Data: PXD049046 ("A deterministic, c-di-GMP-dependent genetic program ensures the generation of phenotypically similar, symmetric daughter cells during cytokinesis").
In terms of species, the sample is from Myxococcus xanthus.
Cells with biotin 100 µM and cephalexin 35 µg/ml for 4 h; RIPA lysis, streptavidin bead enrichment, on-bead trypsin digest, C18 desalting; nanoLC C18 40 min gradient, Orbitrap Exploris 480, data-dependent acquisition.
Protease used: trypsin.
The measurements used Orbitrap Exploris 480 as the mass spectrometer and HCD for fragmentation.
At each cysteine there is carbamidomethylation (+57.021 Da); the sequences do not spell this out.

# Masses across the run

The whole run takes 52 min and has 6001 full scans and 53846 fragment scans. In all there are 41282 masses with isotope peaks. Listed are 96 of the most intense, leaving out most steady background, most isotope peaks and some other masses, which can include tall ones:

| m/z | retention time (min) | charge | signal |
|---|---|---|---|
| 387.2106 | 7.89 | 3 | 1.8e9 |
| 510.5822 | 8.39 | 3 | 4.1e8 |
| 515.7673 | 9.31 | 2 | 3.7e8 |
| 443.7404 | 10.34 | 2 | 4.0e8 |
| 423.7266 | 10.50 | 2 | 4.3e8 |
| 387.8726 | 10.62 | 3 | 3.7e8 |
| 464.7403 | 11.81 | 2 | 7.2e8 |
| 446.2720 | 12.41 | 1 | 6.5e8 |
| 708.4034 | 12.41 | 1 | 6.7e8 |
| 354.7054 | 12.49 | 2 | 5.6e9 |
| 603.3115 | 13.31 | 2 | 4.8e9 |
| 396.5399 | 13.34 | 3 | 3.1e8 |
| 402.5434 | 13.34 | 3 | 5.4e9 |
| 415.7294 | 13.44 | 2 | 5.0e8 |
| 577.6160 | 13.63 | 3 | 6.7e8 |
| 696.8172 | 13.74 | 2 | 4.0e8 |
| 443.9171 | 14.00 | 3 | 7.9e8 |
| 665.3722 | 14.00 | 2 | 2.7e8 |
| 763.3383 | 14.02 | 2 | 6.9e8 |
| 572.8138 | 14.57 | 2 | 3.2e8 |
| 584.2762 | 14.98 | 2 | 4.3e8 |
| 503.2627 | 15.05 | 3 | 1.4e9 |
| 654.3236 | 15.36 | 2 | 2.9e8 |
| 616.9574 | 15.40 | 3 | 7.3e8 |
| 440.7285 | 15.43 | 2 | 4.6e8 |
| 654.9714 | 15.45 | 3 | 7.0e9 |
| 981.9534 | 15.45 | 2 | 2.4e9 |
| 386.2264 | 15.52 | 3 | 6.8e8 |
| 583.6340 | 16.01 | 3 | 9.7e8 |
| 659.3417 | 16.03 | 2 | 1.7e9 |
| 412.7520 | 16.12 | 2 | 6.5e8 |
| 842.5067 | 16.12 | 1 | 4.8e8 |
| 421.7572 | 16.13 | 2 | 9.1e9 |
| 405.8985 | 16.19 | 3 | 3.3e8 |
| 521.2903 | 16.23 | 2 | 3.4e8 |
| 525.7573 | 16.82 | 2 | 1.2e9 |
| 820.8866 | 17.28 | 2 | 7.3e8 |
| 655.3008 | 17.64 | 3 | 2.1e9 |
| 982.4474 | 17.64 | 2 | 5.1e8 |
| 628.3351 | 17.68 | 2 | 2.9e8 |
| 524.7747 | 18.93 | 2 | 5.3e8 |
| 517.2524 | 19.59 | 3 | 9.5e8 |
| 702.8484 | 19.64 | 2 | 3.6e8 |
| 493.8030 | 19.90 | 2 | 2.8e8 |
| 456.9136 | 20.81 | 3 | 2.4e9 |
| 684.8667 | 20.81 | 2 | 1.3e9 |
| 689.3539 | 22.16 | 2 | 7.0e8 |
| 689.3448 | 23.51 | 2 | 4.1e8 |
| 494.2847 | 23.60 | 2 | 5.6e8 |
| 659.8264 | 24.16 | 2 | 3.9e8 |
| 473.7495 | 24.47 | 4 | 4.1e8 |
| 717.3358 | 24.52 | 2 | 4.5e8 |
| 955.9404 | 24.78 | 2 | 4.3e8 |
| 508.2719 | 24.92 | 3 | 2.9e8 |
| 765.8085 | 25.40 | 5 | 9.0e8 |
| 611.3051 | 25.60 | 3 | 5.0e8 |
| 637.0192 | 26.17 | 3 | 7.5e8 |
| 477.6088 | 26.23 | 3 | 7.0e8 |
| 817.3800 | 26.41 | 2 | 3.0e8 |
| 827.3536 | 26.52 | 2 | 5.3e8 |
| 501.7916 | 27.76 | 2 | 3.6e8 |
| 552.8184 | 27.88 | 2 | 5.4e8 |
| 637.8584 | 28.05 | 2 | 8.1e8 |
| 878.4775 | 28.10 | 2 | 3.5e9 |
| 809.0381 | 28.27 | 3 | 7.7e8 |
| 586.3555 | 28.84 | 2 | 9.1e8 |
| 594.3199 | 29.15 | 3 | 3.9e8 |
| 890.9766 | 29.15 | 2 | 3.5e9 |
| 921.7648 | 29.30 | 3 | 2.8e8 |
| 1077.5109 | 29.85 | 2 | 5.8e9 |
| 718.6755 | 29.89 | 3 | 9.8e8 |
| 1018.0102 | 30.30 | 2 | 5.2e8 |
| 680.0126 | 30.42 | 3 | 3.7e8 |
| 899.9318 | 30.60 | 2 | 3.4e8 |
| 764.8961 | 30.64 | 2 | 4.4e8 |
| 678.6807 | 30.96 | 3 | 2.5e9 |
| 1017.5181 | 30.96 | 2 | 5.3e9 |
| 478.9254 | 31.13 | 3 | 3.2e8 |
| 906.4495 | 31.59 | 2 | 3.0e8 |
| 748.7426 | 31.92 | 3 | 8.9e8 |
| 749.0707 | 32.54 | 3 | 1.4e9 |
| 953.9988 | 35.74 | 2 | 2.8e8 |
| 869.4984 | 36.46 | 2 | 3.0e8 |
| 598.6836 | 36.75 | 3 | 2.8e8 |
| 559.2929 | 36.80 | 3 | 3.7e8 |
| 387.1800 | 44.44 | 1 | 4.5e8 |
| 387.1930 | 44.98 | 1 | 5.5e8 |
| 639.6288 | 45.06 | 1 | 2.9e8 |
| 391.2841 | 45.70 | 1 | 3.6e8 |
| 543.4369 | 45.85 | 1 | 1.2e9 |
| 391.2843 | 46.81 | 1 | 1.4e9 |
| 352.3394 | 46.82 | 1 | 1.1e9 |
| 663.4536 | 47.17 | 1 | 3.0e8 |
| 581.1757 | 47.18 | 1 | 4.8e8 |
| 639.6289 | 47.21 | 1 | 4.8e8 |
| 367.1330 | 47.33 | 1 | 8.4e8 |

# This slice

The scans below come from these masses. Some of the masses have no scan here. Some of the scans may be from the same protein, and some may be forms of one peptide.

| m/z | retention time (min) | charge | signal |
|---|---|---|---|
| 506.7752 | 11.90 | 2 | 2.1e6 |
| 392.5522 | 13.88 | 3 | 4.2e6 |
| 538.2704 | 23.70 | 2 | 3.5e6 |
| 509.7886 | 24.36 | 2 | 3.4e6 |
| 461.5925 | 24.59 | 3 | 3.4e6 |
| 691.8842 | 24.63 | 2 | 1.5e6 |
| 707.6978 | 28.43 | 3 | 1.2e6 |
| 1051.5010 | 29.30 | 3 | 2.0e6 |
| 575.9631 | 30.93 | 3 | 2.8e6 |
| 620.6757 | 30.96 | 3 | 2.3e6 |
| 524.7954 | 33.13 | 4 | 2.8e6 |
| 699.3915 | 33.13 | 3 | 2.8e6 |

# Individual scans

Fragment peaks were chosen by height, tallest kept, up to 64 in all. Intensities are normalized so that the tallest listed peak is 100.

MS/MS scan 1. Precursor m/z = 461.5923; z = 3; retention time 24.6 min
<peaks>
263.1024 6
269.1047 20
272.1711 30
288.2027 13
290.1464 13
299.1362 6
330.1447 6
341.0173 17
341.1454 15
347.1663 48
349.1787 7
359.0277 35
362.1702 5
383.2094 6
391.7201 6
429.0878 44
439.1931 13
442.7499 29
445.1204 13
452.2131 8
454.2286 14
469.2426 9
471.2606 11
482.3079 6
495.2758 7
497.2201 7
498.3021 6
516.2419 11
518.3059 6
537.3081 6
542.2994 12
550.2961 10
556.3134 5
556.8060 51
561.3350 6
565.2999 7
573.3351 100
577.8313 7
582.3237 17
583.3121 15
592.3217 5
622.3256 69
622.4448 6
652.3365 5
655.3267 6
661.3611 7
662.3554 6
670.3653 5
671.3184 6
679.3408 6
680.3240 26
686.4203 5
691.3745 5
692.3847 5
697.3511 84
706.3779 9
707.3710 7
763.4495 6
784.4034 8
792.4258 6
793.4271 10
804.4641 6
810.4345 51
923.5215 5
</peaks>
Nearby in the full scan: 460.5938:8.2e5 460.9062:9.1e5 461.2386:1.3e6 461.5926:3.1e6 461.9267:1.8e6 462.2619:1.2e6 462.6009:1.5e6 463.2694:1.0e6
Marked peaks:
* 330.14 = y3-NH3
* 341.15 = int. PEN
* 347.17 = y3
* 349.18 = b6++
* 454.23 = int. PENI
* 469.24 = int. KPEN
* 556.31 = y5-NH3
* 565.30 = b5-H2O
* 573.34 = y5
* 577.83 = y10++
* 583.31 = b5
* 679.34 = b6-H2O
* 680.32 = b6-NH3
* 686.42 = y6
* 697.35 = b6
* 792.43 = b7-H2O
* 810.43 = b7
* 923.52 = b8
Sequences that fit:
1) DLKPENILLDGR - 98%
Protein: Protein kinase (BHS09_19435, A0AAE6KT76)

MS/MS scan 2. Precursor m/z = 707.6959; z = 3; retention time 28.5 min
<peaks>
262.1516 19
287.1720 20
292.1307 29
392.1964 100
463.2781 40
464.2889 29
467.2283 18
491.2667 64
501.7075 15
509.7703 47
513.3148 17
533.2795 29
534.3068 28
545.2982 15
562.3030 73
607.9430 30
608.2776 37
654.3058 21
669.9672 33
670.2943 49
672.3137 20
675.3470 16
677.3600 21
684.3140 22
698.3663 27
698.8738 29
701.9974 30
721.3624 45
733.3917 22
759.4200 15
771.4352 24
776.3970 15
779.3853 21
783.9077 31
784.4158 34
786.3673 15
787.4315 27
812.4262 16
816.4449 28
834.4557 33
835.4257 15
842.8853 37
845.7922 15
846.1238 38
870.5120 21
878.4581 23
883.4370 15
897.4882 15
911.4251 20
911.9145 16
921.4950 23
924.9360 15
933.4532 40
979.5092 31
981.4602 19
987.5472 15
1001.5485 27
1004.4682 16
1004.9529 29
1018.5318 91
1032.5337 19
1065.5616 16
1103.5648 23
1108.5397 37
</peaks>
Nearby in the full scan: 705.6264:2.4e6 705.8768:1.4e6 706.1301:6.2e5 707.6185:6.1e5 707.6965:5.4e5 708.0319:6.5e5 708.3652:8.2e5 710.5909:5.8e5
Marked peaks:
* 467.23 = b8++
* 509.77 = y9++
* 545.30 = y10++
* 721.36 = y6
* 816.44 = y7-H2O
* 834.46 = y7
* 921.50 = y8
* 933.45 = b8
* 979.51 = y18++
* 1018.53 = y9
* 1032.53 = b9
* 1103.56 = b10
Sequences that fit:
1) YDQKPMVAVAPSLAEQFAR - 90%
Protein: Sulfatase-modifying factor enzyme-like domain-containing protein (MXAN_3455, Q1D6S1)

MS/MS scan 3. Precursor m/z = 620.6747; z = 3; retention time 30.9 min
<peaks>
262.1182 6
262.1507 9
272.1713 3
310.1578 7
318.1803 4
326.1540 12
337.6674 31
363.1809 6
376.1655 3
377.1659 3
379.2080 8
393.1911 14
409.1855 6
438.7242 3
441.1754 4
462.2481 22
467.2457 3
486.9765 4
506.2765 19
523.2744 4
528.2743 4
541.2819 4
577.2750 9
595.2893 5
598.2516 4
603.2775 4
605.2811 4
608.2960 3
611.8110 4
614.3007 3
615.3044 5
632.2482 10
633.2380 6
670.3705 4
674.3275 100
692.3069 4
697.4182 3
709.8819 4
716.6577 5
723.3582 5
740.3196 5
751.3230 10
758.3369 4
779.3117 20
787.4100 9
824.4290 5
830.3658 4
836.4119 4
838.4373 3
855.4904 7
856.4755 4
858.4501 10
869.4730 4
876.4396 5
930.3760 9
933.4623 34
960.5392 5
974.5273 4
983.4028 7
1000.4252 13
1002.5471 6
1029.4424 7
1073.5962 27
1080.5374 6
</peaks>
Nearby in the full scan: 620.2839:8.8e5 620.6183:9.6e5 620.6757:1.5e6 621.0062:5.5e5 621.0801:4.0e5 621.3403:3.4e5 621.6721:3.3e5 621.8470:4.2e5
Marked peaks:
* 337.67 = y6++
* 363.18 = y3
* 462.25 = y4
* 577.28 = y5
* 674.33 = y6
* 697.42 = b6
* 787.41 = y7
* 855.49 = b8
* 858.45 = y8
* 1073.60 = b10
Sequences that fit:
1) IKDLQVSAFAIPDVGMR - 99%
Protein: Protein kinase (BHS09_19435, A0AAE6KT76)

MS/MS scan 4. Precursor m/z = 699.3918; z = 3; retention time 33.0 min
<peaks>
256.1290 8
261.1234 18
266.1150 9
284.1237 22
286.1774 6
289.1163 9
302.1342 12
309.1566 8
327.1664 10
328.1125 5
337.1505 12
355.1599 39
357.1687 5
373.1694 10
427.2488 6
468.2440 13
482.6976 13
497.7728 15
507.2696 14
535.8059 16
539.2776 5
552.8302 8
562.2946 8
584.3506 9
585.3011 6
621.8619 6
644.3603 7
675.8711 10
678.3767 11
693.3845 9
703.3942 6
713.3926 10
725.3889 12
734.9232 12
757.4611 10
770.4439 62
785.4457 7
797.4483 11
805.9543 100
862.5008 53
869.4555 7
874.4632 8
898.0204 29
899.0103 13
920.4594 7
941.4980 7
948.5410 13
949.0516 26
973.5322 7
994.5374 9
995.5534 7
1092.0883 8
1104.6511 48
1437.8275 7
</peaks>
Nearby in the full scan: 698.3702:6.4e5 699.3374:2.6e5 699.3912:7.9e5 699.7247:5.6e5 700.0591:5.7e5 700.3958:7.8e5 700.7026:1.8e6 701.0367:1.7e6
Marked peaks:
* 284.12 = b3-H2O
* 286.18 = int. TAL
* 302.13 = b3
* 355.16 = b4-H2O
* 373.17 = b4
* 468.24 = b5-H2O
* 539.28 = b6-H2O
* 552.83 = y9++
* 678.38 = y11++
* 693.38 = prec-H2O+++
* 734.92 = y12++
* 757.46 = y6
* 770.44 = y13++
* 797.45 = y14-NH3++
* 805.95 = y14++
* 862.50 = y15++
* 898.02 = y16++
* 948.54 = y17++
* 1104.65 = y9
Sequences that fit:
1) EATALAALNHPHIIQIIDR - 99%
Protein: Protein kinase (BHS09_19435, A0AAE6KT76)

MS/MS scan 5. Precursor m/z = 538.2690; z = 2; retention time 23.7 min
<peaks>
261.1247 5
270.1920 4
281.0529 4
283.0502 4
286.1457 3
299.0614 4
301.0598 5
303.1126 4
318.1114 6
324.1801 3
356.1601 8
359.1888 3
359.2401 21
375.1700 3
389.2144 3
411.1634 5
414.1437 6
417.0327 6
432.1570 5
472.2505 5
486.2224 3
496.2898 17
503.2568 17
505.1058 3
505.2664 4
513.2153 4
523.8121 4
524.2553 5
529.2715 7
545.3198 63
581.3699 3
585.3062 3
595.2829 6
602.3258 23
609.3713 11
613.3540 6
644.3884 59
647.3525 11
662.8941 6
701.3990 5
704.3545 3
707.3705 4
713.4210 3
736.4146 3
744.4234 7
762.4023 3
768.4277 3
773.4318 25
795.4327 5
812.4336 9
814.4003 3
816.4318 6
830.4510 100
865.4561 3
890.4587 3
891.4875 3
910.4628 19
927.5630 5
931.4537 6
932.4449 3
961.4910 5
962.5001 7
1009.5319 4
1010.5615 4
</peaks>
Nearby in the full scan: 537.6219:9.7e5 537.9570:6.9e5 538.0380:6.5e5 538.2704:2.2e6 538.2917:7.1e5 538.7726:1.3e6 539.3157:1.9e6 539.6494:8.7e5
Marked peaks:
* 303.11 = b4
* 318.11 = int. MGE
* 359.24 = y3
* 414.14 = b5-H2O
* 432.16 = b5
* 513.22 = b6-H2O
* 529.27 = prec-H2O++
* 545.32 = y4
* 644.39 = y5
* 773.43 = y6
* 830.45 = y7
* 961.49 = y8
Sequences that fit:
1) GGMGEVWLAR - 99%
Protein: Protein kinase (BHS09_19435, A0AAE6KT76)
Probable second peptide in the scan: RIPEIADDVVNVDR, charge 3, m/z 537.62; its peaks: b2 270.19, y3 389.21, b4 496.29, y4 503.26, y5 602.33, b5 609.37, y6 701.40, b7 795.43, b8 910.46, y8 931.45, b9 1009.53

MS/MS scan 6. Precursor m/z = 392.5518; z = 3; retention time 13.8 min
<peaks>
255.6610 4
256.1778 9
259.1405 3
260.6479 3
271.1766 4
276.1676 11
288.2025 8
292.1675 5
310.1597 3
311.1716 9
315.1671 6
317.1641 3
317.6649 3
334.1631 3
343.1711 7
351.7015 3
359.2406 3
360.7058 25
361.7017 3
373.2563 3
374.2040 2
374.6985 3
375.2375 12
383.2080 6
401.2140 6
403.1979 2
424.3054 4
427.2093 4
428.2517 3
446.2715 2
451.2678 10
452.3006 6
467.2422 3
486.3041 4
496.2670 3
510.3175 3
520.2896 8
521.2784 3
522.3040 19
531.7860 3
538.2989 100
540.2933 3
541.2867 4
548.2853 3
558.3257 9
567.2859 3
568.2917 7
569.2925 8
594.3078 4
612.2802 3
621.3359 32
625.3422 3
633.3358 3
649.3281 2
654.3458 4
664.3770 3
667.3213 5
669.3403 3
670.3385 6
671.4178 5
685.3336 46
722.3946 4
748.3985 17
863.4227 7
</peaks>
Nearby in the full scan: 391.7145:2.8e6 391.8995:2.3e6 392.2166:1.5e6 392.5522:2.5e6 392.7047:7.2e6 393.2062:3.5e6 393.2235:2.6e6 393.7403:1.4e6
Marked peaks:
* 259.14 = y2-NH3
* 276.17 = y2
* 317.66 = y5-NH3++
* 374.70 = y6++
* 375.24 = y3
* 401.21 = b7++
* 428.25 = b4
* 496.27 = y8++
* 522.30 = y4
* 531.79 = y9++
* 633.34 = y5-H2O
* 654.35 = b6
* 748.40 = y6
* 863.42 = y7
Sequences that fit:
1) LAKDPEFVTR - 99%
Protein: Protein kinase (BHS09_19435, A0AAE6KT76)
Probable second peptide in the scan: RVPVPDHVVR, charge 3, m/z 391.90; its peaks: b2 256.18, y3 373.26, b4 452.30, y4 510.32, y5 625.34, b6 664.38, y6 722.39

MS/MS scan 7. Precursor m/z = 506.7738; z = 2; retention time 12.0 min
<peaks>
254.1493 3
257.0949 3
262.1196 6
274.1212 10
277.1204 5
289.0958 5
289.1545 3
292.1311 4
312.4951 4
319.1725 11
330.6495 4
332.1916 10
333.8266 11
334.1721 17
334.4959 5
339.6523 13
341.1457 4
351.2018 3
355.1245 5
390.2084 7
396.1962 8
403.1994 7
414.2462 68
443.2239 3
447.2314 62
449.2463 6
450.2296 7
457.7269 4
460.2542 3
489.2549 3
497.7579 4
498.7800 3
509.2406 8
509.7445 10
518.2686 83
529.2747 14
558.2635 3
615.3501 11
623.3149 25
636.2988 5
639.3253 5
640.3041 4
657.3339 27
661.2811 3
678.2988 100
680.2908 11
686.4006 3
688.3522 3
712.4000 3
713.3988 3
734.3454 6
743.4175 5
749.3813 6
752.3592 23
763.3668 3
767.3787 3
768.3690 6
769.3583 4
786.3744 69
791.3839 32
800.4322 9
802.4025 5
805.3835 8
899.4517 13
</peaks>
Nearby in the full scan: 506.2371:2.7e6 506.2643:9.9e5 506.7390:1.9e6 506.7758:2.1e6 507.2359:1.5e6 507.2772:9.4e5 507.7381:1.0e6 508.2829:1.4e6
Marked peaks:
* 341.15 = int. QDP
* 414.25 = y4
* 450.23 = y8++
* 529.27 = y5
* 639.33 = y6-H2O
* 640.30 = y6-NH3
* 657.33 = y6
* 749.38 = b7-H2O
* 767.38 = b7
* 768.37 = y7-H2O
* 769.36 = y7-NH3
* 786.37 = y7
* 899.45 = y8
Sequences that fit:
1) LLEQDPAAR - 99%
Protein: Protein kinase (BHS09_19435, A0AAE6KT76)
Probable second peptide in the scan: GYLCAGASGR, charge 2, m/z 506.24; its peaks: y3 319.17, y4 390.21, y5 447.23, y6 518.27, y7 678.30, y8 791.38

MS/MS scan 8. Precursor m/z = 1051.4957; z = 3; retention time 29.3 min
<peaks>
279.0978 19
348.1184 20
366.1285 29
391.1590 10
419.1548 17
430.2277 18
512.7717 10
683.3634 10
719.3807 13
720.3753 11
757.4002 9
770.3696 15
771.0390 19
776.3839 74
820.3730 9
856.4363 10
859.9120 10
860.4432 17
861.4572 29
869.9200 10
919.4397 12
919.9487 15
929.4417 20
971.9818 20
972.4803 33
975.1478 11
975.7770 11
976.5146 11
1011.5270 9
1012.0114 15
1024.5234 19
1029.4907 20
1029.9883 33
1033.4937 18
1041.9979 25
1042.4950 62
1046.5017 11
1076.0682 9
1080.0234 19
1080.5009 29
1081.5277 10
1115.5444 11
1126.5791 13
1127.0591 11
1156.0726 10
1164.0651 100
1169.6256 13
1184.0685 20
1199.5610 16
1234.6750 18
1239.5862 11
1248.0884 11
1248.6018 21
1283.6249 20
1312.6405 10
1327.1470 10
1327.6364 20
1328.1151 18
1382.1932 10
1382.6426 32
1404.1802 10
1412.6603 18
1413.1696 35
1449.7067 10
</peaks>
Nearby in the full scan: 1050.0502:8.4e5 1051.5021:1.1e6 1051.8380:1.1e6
Marked peaks:
* 512.77 = y9++
* 683.36 = y12++
* 719.38 = y6
* 856.44 = y7
* 869.92 = y15++
* 919.44 = y16++
* 919.95 = y16++ iso1
* 1011.53 = y18++
* 1024.52 = y9
* 1184.07 = y21++
* 1234.68 = y11
* 1239.59 = y22-NH3++
* 1248.09 = y22++
* 1283.62 = y23++
* 1327.15 = y24++
* 1413.17 = y26++
Sequences that fit:
1) EVVGN[Deamidated]SAQDTEALVEDEMPLPAHGPYQVR - 75%
2) EVVGNSAQDTEALVEDEMPLPAHGPYQVR with an M+1 precursor - 10%
A deamidated peptide is hard to tell from a heavier isotope of the unmodified one.
Protein: Protein kinase (BHS09_19435, A0AAE6KT76)

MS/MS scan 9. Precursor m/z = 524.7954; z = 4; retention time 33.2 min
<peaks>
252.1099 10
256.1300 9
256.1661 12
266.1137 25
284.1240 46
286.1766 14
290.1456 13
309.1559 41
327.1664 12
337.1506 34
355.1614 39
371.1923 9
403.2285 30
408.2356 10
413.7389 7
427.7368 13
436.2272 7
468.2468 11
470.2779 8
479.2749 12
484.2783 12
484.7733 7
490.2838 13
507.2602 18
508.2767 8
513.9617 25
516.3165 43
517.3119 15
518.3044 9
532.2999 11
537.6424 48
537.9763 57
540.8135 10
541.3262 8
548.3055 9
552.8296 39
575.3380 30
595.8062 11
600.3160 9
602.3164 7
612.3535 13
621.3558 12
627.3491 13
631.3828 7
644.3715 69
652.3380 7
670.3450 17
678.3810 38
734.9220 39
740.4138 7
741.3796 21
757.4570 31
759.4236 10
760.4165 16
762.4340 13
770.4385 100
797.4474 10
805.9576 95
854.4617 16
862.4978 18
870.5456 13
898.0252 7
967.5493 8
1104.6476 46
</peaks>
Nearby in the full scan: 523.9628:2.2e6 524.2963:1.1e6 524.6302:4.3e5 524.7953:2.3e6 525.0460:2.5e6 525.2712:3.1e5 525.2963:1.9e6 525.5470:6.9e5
Same neutral mass as scan 4, in a different charge state and at about the same time. Recurring here: that scan's y9, y9++, y11++, y12++, y13++, y14++, y15++ and y16++.
Marked peaks:
* 252.11 = int. NH
* 256.17 = int. ALA
* 284.12 = b3-H2O
* 286.18 = int. TAL
* 290.15 = y2
* 355.16 = b4-H2O
* 403.23 = y3
* 436.23 = int. ALNH
* 468.25 = b5-H2O
* 490.28 = y12+++
* 513.96 = y13+++
* 516.32 = y4
* 537.64 = y14+++
* 537.98 = y14+++ iso1
* 552.83 = y9++
* 575.34 = y15+++
* 612.35 = y10-H2O++
* 621.36 = y10++
* 627.35 = y5-NH3
* 644.37 = y5
* 678.38 = y11++
* 734.92 = y12++
* 757.46 = y6
* 770.44 = y13++
* 797.45 = y14-NH3++
* 805.96 = y14++
* 862.50 = y15++
* 870.55 = y7
* 898.03 = y16++
* 1104.65 = y9
Sequences that fit:
1) EATALAALNHPHIIQIIDR - 99%
Protein: Protein kinase (BHS09_19435, A0AAE6KT76)

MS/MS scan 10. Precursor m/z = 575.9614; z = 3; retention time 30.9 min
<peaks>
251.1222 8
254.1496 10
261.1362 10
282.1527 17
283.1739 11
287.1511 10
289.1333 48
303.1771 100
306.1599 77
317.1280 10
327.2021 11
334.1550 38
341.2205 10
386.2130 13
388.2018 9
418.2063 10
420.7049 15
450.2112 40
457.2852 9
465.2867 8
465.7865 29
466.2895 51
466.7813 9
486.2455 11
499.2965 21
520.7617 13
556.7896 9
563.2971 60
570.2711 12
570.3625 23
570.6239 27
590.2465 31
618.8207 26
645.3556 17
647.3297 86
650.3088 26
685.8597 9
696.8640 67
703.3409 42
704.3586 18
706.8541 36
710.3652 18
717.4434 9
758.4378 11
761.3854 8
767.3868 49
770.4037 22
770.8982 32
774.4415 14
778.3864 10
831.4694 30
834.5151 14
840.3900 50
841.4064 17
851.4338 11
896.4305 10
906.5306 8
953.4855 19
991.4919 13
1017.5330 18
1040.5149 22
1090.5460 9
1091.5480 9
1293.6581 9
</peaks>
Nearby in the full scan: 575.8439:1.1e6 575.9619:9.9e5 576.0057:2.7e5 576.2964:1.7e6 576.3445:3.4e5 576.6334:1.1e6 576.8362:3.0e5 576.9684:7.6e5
Marked peaks:
* 254.15 = int. VGP
* 303.18 = y2
* 306.16 = a2
* 334.16 = b2
* 418.21 = y3
* 420.70 = y7++
* 520.76 = y9++
* 590.25 = y5
* 618.82 = y11++
* 647.33 = y12++
* 696.86 = y13++
* 703.34 = y6
* 761.39 = y14-H2O++
* 767.39 = b14-H2O++
* 770.40 = y14++
* 840.39 = y7
* 953.49 = y8
* 1040.51 = y9
* 1293.66 = y12
Sequences that fit:
1) WFVGPVSLHLGDDQR - 99%
Protein: Protein kinase (BHS09_19435, A0AAE6KT76)

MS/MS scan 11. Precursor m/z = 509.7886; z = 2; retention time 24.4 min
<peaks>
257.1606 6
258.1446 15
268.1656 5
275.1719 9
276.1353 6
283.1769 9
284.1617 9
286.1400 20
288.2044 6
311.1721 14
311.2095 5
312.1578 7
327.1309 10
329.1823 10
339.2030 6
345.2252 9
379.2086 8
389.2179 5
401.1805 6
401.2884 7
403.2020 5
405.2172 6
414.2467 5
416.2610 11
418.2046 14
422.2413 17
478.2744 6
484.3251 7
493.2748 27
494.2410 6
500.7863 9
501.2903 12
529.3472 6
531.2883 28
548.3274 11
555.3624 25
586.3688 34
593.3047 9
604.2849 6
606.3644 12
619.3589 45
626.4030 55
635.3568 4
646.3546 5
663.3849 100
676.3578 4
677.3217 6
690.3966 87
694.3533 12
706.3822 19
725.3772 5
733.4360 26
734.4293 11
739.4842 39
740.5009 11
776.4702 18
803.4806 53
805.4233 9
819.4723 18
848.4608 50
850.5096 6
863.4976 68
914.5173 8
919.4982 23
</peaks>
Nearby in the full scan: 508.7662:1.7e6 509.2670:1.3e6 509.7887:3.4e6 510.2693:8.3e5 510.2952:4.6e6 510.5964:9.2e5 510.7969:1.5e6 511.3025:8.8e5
Marked peaks:
* 258.14 = a3
* 286.14 = b3
* 288.20 = y2
* 345.23 = y3
* 416.26 = y4
* 500.79 = prec-H2O++
* 529.35 = y5
* 586.37 = y6
* 733.44 = y7
* 848.46 = y8
* 919.50 = y9
Sequences that fit:
1) VADFGLAGIR - 99%
Protein: Protein kinase (BHS09_19435, A0AAE6KT76)
Probable second peptide in the scan: GVSLGIAFQK, charge 2, m/z 510.30; its peaks: y2 275.17, y3 422.24, y4 493.27, y5 606.36, y6 663.38, y7 776.47, y8 863.50

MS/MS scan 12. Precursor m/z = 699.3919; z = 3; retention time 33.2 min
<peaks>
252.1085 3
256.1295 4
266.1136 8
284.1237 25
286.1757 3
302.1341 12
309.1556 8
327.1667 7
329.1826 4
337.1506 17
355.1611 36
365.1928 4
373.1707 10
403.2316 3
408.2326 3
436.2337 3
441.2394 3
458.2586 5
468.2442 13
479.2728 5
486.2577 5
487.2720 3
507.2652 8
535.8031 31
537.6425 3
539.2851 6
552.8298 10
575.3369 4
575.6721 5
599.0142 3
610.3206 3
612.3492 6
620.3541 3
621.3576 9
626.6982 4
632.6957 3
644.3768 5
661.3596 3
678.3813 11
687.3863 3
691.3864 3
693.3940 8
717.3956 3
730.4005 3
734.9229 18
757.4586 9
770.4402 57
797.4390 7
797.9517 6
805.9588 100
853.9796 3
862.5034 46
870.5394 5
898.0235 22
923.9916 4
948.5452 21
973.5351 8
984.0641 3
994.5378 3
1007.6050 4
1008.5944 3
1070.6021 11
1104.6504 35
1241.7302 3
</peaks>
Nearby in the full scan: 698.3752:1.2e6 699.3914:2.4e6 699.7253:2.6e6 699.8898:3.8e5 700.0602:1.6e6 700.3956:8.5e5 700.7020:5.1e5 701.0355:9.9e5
The same precursor as scan 4 and at about the same time. Recurring here: that scan's y9++, y11++, y12++, y13++, y14++, y15++, y16++ and y17++.
Marked peaks:
* 252.11 = int. NH
* 284.12 = b3-H2O
* 286.18 = int. TAL
* 302.13 = b3
* 355.16 = b4-H2O
* 365.19 = int. LNH
* 373.17 = b4
* 403.23 = y3
* 436.23 = int. ALNH
* 458.26 = a5
* 468.24 = b5-H2O
* 486.26 = b5
* 539.29 = b6-H2O
* 552.83 = y9++
* 599.01 = y16+++
* 610.32 = b7-H2O
* 612.35 = y10-H2O++
* 621.36 = y10++
* 632.70 = y17+++
* 644.38 = y5
* 661.36 = b13-H2O++
* 678.38 = y11++
* 693.39 = prec-H2O+++
* 734.92 = y12++
* 757.46 = y6
* 770.44 = y13++
* 797.44 = y14-NH3++
* 805.96 = y14++
* 853.98 = y15-NH3++
* 862.50 = y15++
* 870.54 = y7
* 898.02 = y16++
* 948.55 = y17++
* 984.06 = y18++
* 1007.61 = y8
* 1104.65 = y9
* 1241.73 = y10
Sequences that fit:
1) EATALAALNHPHIIQIIDR - 99%
Protein: Protein kinase (BHS09_19435, A0AAE6KT76)

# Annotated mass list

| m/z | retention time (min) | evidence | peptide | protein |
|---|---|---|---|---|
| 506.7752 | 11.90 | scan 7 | LLEQDPAAR | Protein kinase (A0AAE6KT76) |
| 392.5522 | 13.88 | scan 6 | LAKDPEFVTR | Protein kinase (A0AAE6KT76) |
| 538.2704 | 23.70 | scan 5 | GGMGEVWLAR | Protein kinase (A0AAE6KT76) |
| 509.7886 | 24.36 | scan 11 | VADFGLAGIR | Protein kinase (A0AAE6KT76) |
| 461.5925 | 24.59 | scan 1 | DLKPENILLDGR | Protein kinase (A0AAE6KT76) |
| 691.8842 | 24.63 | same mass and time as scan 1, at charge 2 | DLKPENILLDGR | Protein kinase (A0AAE6KT76) |
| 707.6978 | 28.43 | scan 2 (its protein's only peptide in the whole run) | YDQKPMVAVAPSLAEQFAR | Sulfatase-modifying factor enzyme-like domain-containing protein (Q1D6S1) (rests on one peptide) |
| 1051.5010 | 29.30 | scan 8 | EVVGN[Deamidated]SAQDTEALVEDEMPLPAHGPYQVR (uncertain) | Protein kinase (A0AAE6KT76) |
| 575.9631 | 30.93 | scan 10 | WFVGPVSLHLGDDQR | Protein kinase (A0AAE6KT76) |
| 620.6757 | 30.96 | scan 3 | IKDLQVSAFAIPDVGMR | Protein kinase (A0AAE6KT76) |
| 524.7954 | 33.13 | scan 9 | EATALAALNHPHIIQIIDR | Protein kinase (A0AAE6KT76) |
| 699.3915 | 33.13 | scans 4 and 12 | EATALAALNHPHIIQIIDR | Protein kinase (A0AAE6KT76) |

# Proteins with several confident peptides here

- Scans 1, 3, 4, 5, 6, 7, 8, 9, 10, 11 and 12: 9 peptides of Protein kinase (BHS09_19435, A0AAE6KT76). These scans cover residues 177-186, 203-212, 216-234, 289-300, 305-314, 393-401, 479-493, 622-638 and 650-678 of its 747 residues.